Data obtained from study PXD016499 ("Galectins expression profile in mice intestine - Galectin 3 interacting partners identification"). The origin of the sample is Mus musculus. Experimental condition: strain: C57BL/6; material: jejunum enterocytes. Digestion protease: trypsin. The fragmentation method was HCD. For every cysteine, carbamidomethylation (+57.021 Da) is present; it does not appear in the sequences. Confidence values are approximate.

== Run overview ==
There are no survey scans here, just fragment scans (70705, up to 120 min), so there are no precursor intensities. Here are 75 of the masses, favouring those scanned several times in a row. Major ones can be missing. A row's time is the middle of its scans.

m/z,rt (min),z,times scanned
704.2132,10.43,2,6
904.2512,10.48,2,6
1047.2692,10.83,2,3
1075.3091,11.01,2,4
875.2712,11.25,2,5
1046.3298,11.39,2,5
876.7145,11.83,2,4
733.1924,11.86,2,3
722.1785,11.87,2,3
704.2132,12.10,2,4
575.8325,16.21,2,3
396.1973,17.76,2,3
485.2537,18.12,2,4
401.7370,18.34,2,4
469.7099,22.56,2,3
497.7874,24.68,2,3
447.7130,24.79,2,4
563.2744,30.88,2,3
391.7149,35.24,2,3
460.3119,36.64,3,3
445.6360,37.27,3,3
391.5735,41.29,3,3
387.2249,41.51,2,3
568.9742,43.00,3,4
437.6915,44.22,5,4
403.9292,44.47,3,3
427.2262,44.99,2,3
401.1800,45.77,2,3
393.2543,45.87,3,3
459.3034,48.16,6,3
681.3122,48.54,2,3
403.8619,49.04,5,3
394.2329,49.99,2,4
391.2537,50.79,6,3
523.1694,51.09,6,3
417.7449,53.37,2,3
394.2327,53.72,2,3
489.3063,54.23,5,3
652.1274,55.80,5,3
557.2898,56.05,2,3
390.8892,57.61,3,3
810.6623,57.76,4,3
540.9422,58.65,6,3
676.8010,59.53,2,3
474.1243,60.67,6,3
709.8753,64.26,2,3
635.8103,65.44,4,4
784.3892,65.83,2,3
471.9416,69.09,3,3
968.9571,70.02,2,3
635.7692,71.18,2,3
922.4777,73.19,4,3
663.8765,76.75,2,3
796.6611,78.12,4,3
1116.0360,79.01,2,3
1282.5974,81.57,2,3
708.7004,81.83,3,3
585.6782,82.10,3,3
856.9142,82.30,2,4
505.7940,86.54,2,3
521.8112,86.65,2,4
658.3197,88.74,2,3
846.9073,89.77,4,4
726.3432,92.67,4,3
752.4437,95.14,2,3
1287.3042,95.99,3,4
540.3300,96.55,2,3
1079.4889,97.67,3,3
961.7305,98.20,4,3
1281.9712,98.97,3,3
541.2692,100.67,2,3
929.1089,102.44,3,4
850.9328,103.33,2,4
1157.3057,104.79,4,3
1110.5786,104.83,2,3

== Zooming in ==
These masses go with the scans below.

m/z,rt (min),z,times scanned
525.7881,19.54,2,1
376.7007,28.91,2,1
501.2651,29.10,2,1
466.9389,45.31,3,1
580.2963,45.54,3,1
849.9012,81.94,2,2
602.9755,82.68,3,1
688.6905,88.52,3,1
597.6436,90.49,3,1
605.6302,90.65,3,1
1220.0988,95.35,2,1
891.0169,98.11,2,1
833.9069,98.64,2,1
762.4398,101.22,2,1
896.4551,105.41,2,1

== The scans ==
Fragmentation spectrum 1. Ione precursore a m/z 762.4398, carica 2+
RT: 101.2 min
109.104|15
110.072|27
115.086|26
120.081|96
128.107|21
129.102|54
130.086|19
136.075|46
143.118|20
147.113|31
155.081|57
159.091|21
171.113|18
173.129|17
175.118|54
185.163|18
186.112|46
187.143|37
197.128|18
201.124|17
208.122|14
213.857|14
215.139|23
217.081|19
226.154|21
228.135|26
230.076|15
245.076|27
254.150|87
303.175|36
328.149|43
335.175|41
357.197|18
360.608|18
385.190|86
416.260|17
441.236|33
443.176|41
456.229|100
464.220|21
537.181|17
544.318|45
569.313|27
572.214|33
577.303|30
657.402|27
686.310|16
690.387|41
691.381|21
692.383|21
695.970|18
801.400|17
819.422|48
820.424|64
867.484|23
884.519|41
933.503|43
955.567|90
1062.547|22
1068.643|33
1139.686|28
Ion assignments:
mz,ion
155.081,b2
175.118,y1
226.154,a3
254.150,b3
303.175,y2
357.197,a4
385.190,b4
416.260,y3
456.229,b5
544.318,y4
569.313,b6
657.402,y5
955.567,y8
1068.643,y9
1139.686,y10
Rank 1: (+26.02)-AGVMALANLLQIQR (good, 90%)

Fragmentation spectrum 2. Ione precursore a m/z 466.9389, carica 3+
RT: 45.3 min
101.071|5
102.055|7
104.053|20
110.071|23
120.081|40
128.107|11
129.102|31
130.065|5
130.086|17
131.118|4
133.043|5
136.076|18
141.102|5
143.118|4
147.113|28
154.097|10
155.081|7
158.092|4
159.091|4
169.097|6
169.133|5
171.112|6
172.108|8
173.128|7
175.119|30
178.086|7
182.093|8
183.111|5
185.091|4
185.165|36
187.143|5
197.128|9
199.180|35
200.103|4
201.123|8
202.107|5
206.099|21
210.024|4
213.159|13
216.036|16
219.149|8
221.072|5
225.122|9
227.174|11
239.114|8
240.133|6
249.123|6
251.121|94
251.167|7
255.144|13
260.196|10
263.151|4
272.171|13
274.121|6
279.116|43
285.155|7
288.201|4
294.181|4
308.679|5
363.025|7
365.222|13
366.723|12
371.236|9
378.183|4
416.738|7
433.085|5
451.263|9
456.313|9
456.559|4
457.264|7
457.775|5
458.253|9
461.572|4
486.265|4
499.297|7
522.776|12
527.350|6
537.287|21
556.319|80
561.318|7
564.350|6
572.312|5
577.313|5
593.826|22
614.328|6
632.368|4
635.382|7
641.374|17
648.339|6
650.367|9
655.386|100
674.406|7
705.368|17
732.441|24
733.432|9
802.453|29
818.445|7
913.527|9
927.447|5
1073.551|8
Ion assignments:
mz,ion
102.055,imm E
129.102,y1-H2O
130.086,y1-NH3
133.043,imm C(cam)
147.113,y1
185.165,a2
213.159,b2
260.196,y2
456.313,y4
457.264,y8^2
486.265,b4
527.350,y5
537.287,y9^2
593.826,y10^2
641.374,y11-H2O^2
650.367,y11^2
913.527,y8
1073.551,y9
Rank 1: VLICEEKAPVLK (firm, 99%)

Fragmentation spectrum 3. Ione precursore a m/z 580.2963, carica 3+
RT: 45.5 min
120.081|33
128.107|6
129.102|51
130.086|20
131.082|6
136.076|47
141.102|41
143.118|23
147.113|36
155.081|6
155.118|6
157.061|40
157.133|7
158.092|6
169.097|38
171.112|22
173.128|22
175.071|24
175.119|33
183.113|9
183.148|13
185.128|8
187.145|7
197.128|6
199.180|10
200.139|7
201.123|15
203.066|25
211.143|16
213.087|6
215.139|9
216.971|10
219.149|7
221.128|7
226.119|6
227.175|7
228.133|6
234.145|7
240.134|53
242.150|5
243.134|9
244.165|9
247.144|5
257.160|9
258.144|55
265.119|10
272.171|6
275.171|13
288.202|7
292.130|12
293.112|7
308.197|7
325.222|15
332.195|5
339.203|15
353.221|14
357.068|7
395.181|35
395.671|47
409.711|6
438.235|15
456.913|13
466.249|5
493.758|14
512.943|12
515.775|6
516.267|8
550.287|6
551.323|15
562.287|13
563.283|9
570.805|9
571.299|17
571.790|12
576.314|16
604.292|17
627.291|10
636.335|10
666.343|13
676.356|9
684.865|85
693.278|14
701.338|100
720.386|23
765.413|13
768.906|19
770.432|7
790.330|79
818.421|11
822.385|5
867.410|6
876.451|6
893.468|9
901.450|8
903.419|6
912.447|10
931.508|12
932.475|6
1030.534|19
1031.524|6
Ion assignments:
mz,ion
129.102,y1-H2O
130.086,y1-NH3
136.076,imm Y
147.113,y1
175.071,a2
203.066,b2
257.160,y2-H2O
258.144,y2-NH3
275.171,y2
339.203,int. PLQ
438.235,y3
512.943,y13^3
515.775,y8^2
551.323,y4
563.283,b6-H2O
636.335,y10^2
666.343,y5
676.356,y11-NH3^2
684.865,y11^2
720.386,y12^2
765.413,y6
768.906,y13^2
876.451,y7-NH3
893.468,y7
1030.534,y8
Rank 1: SDPAPLQHQVDIYQK (firm, 99%)

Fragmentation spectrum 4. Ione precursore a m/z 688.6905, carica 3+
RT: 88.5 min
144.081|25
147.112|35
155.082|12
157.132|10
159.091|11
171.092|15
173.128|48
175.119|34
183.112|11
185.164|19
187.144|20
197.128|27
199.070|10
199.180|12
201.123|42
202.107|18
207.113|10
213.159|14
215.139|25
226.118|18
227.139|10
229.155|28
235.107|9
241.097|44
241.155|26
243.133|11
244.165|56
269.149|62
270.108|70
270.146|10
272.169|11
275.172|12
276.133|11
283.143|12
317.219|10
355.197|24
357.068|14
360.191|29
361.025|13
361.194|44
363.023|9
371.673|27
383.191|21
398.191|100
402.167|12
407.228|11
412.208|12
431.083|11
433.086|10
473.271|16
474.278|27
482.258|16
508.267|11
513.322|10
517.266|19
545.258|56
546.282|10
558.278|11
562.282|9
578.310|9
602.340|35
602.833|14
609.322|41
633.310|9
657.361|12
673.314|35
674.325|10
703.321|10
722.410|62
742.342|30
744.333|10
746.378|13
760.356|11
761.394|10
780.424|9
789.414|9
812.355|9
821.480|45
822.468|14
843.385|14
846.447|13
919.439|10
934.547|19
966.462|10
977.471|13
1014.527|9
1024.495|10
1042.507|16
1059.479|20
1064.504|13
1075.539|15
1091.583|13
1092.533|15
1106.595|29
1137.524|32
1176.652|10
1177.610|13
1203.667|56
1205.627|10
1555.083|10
Ion assignments:
mz,ion
147.112,y1
227.139,y2-NH3
241.155,a2
244.165,y2
269.149,b2
270.108,int. PGD
383.191,int. PGDI
398.191,b3
407.228,y3
482.258,int. PGDIV
508.267,y4
517.266,a4
545.258,b4
602.340,y11^2
609.322,y5
673.314,b5
722.410,y6
742.342,b6-H2O
760.356,b6
821.480,y7
843.385,b7-H2O
934.547,y8
1106.595,y10
1203.667,y11
Rank 1: (+26.02)-IEEFQSTPGDIVITTYPK (good, 90%)

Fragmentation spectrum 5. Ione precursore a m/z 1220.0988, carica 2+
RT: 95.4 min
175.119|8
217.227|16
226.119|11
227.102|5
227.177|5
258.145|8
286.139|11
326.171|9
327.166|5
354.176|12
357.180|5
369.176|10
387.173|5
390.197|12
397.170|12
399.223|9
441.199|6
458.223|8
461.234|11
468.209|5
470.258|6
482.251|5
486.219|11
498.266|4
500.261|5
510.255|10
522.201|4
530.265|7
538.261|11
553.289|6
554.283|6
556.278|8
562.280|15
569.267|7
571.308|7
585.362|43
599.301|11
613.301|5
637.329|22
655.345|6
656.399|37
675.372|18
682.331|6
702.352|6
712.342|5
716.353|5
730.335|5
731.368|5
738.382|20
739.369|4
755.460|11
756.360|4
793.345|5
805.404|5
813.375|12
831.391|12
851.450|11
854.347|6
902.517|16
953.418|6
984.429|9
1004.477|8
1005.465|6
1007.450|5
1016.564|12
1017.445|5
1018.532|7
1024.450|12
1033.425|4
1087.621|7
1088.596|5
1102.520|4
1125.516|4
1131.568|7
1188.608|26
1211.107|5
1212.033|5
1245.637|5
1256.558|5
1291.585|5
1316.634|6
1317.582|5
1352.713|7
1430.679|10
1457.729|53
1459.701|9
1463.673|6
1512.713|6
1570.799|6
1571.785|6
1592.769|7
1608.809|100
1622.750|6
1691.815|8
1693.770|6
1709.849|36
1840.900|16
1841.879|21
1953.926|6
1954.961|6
Ion assignments:
mz,ion
286.139,int. N(+0.98)GL
326.171,int. PEV
399.223,int. N(+0.98)GLL
458.223,a5
468.209,b5-H2O
486.219,b5
522.201,int. TPCY
571.308,a6
585.362,y5
599.301,b6
656.399,y6
702.352,a7
712.342,b7-H2O
730.335,b7
755.460,y7
813.375,b8-H2O
831.391,b8
902.517,y8
1016.564,y9
1087.621,y10
1211.107,prec-H2O^2
1608.809,y14
1691.815,y15-H2O
1709.849,y15
1840.900,y16
Rank 1: AEN(+0.98)GLLMTPCYTANFVAPEVLK (good, 85%)

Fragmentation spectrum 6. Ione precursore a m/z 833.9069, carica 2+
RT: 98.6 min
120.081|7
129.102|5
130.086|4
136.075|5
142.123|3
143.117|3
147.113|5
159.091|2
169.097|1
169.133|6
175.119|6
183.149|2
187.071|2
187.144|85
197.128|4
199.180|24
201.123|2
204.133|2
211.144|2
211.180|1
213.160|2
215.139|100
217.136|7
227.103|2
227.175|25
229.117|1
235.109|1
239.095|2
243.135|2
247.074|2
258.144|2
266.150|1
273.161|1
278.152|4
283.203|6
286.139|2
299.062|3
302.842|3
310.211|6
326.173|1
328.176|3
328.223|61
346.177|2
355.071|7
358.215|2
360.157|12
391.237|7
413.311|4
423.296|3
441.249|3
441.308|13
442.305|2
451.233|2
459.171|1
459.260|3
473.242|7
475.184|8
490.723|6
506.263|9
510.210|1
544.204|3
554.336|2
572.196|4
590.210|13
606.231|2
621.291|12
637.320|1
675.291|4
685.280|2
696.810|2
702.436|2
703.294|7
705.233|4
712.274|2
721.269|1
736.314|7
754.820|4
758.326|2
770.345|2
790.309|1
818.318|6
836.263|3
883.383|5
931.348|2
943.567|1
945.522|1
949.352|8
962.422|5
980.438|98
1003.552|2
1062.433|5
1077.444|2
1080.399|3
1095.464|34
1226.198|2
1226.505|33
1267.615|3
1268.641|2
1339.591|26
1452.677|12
Ion assignments:
mz,ion
120.081,imm F
129.102,y1-H2O
130.086,y1-NH3
147.113,y1
187.144,a2
197.128,b2-H2O
199.180,int. II-CO
201.123,int. DL-CO
215.139,b2
227.175,int. II
229.117,int. DL
247.074,int. MD
278.152,y2
310.211,b3-H2O
328.223,b3
358.215,int. ILM
360.157,int. LMD
391.237,y3
413.311,a4
423.296,b4-H2O
441.308,b4
459.171,int. DDDL
473.242,int. ILMD
475.184,int. DPFD
490.723,y8^2
506.263,y4
554.336,b5-H2O
590.210,int. PFDDD
621.291,y5
703.294,int. PFDDDL
736.314,y6
883.383,y7
962.422,y8-H2O
980.438,y8
1095.464,y9
1226.505,y10
1339.591,y11
1452.677,y12
Rank 1: TIILMDPFDDDLMK (firm, 99%)

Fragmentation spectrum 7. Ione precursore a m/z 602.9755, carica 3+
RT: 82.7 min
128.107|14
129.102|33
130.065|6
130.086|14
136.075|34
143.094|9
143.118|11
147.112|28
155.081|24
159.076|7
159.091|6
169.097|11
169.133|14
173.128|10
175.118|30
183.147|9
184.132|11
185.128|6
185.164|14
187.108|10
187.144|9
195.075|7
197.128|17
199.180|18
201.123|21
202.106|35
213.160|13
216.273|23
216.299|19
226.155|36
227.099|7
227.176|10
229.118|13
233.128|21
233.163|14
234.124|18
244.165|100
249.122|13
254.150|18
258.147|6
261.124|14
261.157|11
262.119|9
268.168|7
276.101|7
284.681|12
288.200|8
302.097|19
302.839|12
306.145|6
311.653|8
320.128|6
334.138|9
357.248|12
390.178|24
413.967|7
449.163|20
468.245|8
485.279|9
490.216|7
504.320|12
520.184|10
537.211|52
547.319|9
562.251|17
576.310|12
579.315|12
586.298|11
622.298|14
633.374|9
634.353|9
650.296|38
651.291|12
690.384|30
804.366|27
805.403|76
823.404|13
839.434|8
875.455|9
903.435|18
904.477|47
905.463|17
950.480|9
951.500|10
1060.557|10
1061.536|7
Ion assignments:
mz,ion
129.102,y1-H2O
130.086,y1-NH3
147.112,y1
226.155,y2-H2O
234.124,a2
244.165,y2
254.150,int. PGV
262.119,b2
302.097,int. DGE
334.138,int. GEF
357.248,y3
390.178,b3
449.163,int. DGEF
468.245,int. PGVVD
504.320,y4
520.184,b4-NH3
537.211,b4
579.315,y11^2
586.298,b5-CH4SO
622.298,a5
650.296,b5
690.384,y6
804.366,b7
805.403,y7
839.434,b8-CH4SO
903.435,b8
904.477,y8
1060.557,y10
Rank 1: NFQM(+15.99)IPGVVDGEFLPK (firm, 99%)

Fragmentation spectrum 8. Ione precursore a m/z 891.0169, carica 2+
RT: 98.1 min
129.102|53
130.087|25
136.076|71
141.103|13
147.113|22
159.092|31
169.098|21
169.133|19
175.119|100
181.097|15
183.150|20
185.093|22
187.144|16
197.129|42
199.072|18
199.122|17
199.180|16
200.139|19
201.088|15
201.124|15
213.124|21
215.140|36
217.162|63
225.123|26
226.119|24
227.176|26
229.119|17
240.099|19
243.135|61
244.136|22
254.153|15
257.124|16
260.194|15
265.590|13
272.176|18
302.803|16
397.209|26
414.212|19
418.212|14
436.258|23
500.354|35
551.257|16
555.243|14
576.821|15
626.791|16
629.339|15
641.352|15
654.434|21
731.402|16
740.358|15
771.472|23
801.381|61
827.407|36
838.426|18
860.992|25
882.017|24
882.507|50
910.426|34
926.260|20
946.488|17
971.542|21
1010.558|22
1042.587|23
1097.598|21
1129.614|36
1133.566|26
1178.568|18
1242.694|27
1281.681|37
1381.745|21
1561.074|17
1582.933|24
Ion assignments:
mz,ion
175.119,y1
199.122,b1
500.354,y4
576.821,b11^2
641.352,b12^2
771.472,y7
882.017,prec-H2O^2
882.507,prec-NH3^2
971.542,y9
1010.558,b9
1042.587,y10
1129.614,y11
1242.694,y12
1281.681,b12
1582.933,y15
Rank 1: (+42.01)-RQVLLSAAEAAEVILR (good, 85%)

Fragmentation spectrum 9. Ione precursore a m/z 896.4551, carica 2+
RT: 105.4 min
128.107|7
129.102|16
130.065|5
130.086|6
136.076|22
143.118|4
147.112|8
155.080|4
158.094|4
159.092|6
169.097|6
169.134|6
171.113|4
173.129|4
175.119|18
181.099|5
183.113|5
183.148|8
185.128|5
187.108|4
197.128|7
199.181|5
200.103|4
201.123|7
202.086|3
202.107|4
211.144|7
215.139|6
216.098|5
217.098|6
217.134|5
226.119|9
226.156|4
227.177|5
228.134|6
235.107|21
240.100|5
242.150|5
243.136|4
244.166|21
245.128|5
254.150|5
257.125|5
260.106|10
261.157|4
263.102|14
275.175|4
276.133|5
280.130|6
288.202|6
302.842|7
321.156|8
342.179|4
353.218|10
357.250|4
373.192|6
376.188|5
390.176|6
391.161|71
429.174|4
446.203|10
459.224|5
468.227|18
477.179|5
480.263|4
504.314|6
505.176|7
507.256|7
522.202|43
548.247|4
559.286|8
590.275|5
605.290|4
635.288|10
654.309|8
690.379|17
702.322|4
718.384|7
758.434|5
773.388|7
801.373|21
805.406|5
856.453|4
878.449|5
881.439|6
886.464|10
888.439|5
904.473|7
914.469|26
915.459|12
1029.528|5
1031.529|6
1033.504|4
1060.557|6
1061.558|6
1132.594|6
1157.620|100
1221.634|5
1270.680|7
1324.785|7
Against scan 7, the neutral mass is about 15.01 Da lighter. The peaks in common include scan 7's y1, y2, y3, y4, y6, y7, y8 and y10. Shifted by that mass: scan 7's b4 to 522.202, b5 to 635.288, b8 to 888.439.
Ion assignments:
mz,ion
129.102,y1-H2O
130.086,y1-NH3
147.112,y1
155.080,int. PG
183.148,int. IP-CO
211.144,int. IP
226.156,y2-H2O
235.107,a2
244.166,y2
254.150,int. PGV
260.106,int. QM
261.157,int. FL
263.102,b2
276.133,int. FQ
353.218,int. PGVV
357.250,y3
373.192,int. QMI
391.161,b3
504.314,y4
505.176,b4-NH3
522.202,b4
635.288,b5
690.379,y6
805.406,y7
886.464,y8-H2O
888.439,b8
904.473,y8
1060.557,y10
1061.558,y10 isotope
1157.620,y11
1270.680,y12
Rank 1: N(+0.98)FQMIPGVVDGEFLPK (firm, 98%)

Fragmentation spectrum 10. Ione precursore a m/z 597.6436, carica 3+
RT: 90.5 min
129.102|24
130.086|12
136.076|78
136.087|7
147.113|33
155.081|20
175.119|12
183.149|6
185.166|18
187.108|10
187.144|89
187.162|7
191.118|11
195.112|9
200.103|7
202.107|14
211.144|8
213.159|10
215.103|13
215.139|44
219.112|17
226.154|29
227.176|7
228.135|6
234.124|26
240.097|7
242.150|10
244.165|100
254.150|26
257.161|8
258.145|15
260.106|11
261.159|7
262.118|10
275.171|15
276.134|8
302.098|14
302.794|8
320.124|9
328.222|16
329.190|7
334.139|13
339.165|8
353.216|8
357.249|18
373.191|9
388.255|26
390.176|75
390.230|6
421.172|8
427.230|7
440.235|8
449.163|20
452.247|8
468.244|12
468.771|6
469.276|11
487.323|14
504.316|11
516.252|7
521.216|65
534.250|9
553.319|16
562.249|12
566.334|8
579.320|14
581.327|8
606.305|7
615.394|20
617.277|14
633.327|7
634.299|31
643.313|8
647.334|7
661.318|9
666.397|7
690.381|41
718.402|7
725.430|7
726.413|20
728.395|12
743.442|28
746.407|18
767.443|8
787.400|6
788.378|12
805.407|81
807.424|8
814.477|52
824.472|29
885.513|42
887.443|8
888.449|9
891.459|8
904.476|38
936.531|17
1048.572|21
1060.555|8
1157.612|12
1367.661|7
Relative to scan 9, the neutral mass is about 0.99 Da lighter. Shared peaks include that scan's y2, y3, y4, y6, y7, y8, y10 and y11. Moved by the same mass: that scan's b2 to 262.118, b3 to 390.176, b4 to 521.216, b5 to 634.299, b8 to 887.443.
Ion assignments:
mz,ion
129.102,y1-H2O
130.086,y1-NH3
147.113,y1
226.154,y2-H2O
234.124,a2
244.165,y2
254.150,int. PGV
262.118,b2
302.098,int. DGE
334.139,int. GEF
353.216,int. PGVV
357.249,y3
373.191,int. QMI
390.176,b3
449.163,int. DGEF
468.244,int. PGVVD
504.316,y4
521.216,b4
606.305,a5
617.277,b5-NH3
634.299,b5
690.381,y6
787.400,y7-H2O
788.378,b7
805.407,y7
887.443,b8
888.449,b8 isotope
904.476,y8
1060.555,y10
1157.612,y11
Rank 1: NFQMIPGVVDGEFLPK (firm, 99%)

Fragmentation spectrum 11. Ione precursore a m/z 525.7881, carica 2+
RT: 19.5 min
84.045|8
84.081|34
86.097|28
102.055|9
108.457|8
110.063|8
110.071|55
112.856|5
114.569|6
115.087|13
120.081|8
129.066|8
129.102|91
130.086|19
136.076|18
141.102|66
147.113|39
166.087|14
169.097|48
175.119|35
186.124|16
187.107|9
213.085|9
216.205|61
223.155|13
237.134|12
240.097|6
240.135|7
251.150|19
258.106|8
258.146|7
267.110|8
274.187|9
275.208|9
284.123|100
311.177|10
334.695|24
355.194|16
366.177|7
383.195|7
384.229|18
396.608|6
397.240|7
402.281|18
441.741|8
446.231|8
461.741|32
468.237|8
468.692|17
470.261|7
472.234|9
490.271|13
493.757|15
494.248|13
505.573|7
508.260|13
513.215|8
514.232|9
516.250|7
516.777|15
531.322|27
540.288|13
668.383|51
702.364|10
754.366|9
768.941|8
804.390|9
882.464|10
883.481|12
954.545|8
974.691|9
Ion assignments:
mz,ion
84.045,imm E-H2O
84.081,imm K-NH3
102.055,imm E
110.071,imm H
129.102,y1-H2O
130.086,y1-NH3
141.102,a2
147.113,y1
169.097,b2
284.123,b3
334.695,y5^2
355.194,a4
366.177,int. VHE
383.195,b4
384.229,y6^2
402.281,y3
441.741,y7^2
516.777,prec-H2O^2
531.322,y4
668.383,y5
882.464,y7
Rank 1: (+26.02)-AADVHEVRK (fair, 65%)

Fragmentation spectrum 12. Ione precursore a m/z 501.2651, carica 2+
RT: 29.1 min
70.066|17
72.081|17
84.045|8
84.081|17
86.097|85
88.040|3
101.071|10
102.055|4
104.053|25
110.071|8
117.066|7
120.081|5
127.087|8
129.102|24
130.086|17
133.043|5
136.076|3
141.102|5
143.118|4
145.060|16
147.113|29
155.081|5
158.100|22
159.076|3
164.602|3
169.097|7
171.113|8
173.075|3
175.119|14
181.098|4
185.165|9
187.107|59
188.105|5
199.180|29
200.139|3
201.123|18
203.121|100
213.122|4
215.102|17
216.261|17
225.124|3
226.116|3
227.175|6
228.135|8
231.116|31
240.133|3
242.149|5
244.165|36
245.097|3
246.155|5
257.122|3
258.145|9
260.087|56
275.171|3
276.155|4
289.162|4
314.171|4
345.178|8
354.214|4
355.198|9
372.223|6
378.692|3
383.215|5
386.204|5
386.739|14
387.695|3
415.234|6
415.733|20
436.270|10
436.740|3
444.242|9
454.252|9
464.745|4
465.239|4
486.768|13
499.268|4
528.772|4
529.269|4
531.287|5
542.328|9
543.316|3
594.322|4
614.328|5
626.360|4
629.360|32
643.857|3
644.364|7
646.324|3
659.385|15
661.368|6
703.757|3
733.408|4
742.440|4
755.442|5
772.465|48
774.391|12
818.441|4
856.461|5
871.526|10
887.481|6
Ion assignments:
mz,ion
70.066,imm P
72.081,imm V
84.045,imm Q-NH3
84.081,imm K-NH3
86.097,imm L/I
88.040,imm D
101.071,imm Q
117.066,a2
129.102,y1-H2O
130.086,y1-NH3
145.060,b2
147.113,y1
240.133,int. SAV-H2O
244.165,y2
258.145,int. SAV
260.087,b3
354.214,y3-H2O
355.198,y3-NH3
372.223,y3
386.204,int. SAVQ
542.328,y5
629.360,y6
742.440,y7
Rank 1: SGDISAVQPK (firm, 99%)

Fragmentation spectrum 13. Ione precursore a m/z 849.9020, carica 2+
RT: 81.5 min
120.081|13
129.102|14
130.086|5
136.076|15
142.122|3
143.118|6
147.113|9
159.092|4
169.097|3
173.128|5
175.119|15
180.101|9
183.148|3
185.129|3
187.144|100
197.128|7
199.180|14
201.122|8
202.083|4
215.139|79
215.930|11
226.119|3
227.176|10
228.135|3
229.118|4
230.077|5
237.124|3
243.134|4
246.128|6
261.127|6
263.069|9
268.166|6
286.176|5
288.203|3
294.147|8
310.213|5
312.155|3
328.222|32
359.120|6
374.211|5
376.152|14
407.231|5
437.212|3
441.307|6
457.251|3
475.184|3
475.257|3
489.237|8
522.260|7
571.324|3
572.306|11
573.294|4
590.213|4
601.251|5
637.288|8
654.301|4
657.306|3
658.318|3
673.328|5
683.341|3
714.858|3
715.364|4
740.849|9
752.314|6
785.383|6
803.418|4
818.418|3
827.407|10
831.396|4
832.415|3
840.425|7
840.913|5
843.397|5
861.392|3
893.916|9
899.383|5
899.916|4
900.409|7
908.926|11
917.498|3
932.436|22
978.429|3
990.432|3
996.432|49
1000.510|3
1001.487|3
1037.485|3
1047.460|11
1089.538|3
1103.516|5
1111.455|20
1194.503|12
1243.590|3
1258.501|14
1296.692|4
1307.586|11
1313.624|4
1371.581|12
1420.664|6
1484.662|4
Compared with scan 6, the neutral mass is about 31.99 Da heavier. Recurring here: that scan's b2, b3, b4 and y1. Shifted by that mass: scan 6's y10 to 1258.501, y11 to 1371.581, y12 to 1484.662.
Ion assignments:
mz,ion
120.081,imm F
129.102,y1-H2O
130.086,y1-NH3
147.113,y1
187.144,a2
197.128,b2-H2O
199.180,int. II-CO
201.122,int. DL-CO
215.139,b2
227.176,int. II
229.118,int. DL
261.127,int. LM(+15.99)
263.069,int. M(+15.99)D
294.147,y2
310.213,b3-H2O
328.222,b3
374.211,int. ILM(+15.99)
376.152,int. LM(+15.99)D
407.231,y3
441.307,b4
475.184,int. DPFD
489.237,int. ILM(+15.99)D
522.260,y4
590.213,int. PFDDD
637.288,y5
752.314,y6
899.383,y7
932.436,y8-CH4SO
978.429,y8-H2O
996.432,y8
1047.460,y9-CH4SO
1111.455,y9
1194.503,y10-CH4SO
1258.501,y10
1307.586,y11-CH4SO
1371.581,y11
1420.664,y12-CH4SO
1484.662,y12
Rank 1: TIILM(+15.99)DPFDDDLM(+15.99)K (firm, 99%)

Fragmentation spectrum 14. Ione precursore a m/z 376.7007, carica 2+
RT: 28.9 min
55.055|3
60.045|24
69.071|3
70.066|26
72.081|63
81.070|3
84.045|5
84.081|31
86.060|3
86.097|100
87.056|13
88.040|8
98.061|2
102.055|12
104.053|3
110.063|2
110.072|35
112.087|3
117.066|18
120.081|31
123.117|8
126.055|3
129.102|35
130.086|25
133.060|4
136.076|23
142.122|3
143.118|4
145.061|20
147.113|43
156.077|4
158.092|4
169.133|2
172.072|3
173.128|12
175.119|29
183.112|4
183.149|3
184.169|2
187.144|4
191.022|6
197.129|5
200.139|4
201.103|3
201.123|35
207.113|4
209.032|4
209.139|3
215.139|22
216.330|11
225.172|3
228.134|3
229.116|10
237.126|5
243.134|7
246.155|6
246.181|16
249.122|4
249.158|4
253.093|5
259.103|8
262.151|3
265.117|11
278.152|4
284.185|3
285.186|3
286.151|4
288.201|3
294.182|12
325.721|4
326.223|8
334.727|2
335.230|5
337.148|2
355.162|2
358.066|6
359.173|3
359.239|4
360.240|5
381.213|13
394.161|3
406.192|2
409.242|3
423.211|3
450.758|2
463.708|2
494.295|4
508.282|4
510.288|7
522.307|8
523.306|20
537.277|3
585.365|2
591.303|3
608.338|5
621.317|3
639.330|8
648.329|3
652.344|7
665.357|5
Ion assignments:
mz,ion
60.045,a1
84.081,imm K-NH3
86.097,imm L/I
87.056,imm N
117.066,a2
120.081,imm F
129.102,y1-H2O
130.086,y1-NH3
145.061,b2
147.113,y1
259.103,b3
294.182,y2
355.162,b4-NH3
381.213,y3
494.295,y4
608.338,y5
648.329,y6-NH3
665.357,y6
Rank 1: SGNLSFK (firm, 99%)

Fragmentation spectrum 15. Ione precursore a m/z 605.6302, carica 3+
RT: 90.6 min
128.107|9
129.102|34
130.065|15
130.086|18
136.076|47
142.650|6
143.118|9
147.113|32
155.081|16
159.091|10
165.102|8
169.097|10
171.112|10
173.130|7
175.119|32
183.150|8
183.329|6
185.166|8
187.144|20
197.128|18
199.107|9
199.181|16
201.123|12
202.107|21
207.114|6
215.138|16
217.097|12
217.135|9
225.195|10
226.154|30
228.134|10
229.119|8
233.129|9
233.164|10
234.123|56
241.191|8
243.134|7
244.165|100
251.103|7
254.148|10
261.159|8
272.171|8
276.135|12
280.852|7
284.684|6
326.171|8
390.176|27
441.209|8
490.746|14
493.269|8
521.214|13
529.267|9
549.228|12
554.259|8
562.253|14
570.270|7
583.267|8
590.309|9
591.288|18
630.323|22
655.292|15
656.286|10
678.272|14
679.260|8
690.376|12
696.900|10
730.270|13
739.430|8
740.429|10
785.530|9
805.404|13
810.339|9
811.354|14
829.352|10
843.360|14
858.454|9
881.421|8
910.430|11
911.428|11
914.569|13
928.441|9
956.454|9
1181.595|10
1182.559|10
Relative to scan 10, this peptide measures about 23.96 Da heavier. The peaks in common include scan 10's b3, b4, y1, y2 and y6. Shifted by that mass: scan 10's y7 to 829.352, y8 to 928.441, y11 to 1181.595.
Ion assignments:
mz,ion
129.102,y1-H2O
130.086,y1-NH3
147.113,y1
226.154,y2-H2O
234.123,a2
244.165,y2
254.148,int. PGV
390.176,b3
521.214,b4
591.288,y11^2
690.376,y6
811.354,y7-H2O
829.352,y7
910.430,y8-H2O
911.428,y8-H2O isotope
928.441,y8
1181.595,y11
Rank 1: NFQMIPGVVDGEFLPK plus an aluminium ion in place of three protons (+23.958 Da), site not determined (good, 90%)

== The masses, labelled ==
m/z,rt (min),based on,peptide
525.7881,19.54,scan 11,(+26.02)-AADVHEVRK (uncertain)
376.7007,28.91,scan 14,SGNLSFK
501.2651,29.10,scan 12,SGDISAVQPK
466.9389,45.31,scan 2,VLICEEKAPVLK
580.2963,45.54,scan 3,SDPAPLQHQVDIYQK
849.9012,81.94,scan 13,TIILM(+15.99)DPFDDDLM(+15.99)K
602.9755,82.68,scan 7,NFQM(+15.99)IPGVVDGEFLPK
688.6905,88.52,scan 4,(+26.02)-IEEFQSTPGDIVITTYPK
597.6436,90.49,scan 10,NFQMIPGVVDGEFLPK
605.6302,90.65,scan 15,"NFQMIPGVVDGEFLPK and an aluminium ion in place of three protons (+23.958 Da), position not fixed by the fragments"
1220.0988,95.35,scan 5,AEN(+0.98)GLLMTPCYTANFVAPEVLK
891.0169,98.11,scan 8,(+42.01)-RQVLLSAAEAAEVILR
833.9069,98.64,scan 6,TIILMDPFDDDLMK
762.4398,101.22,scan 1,(+26.02)-AGVMALANLLQIQR
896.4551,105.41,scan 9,N(+0.98)FQMIPGVVDGEFLPK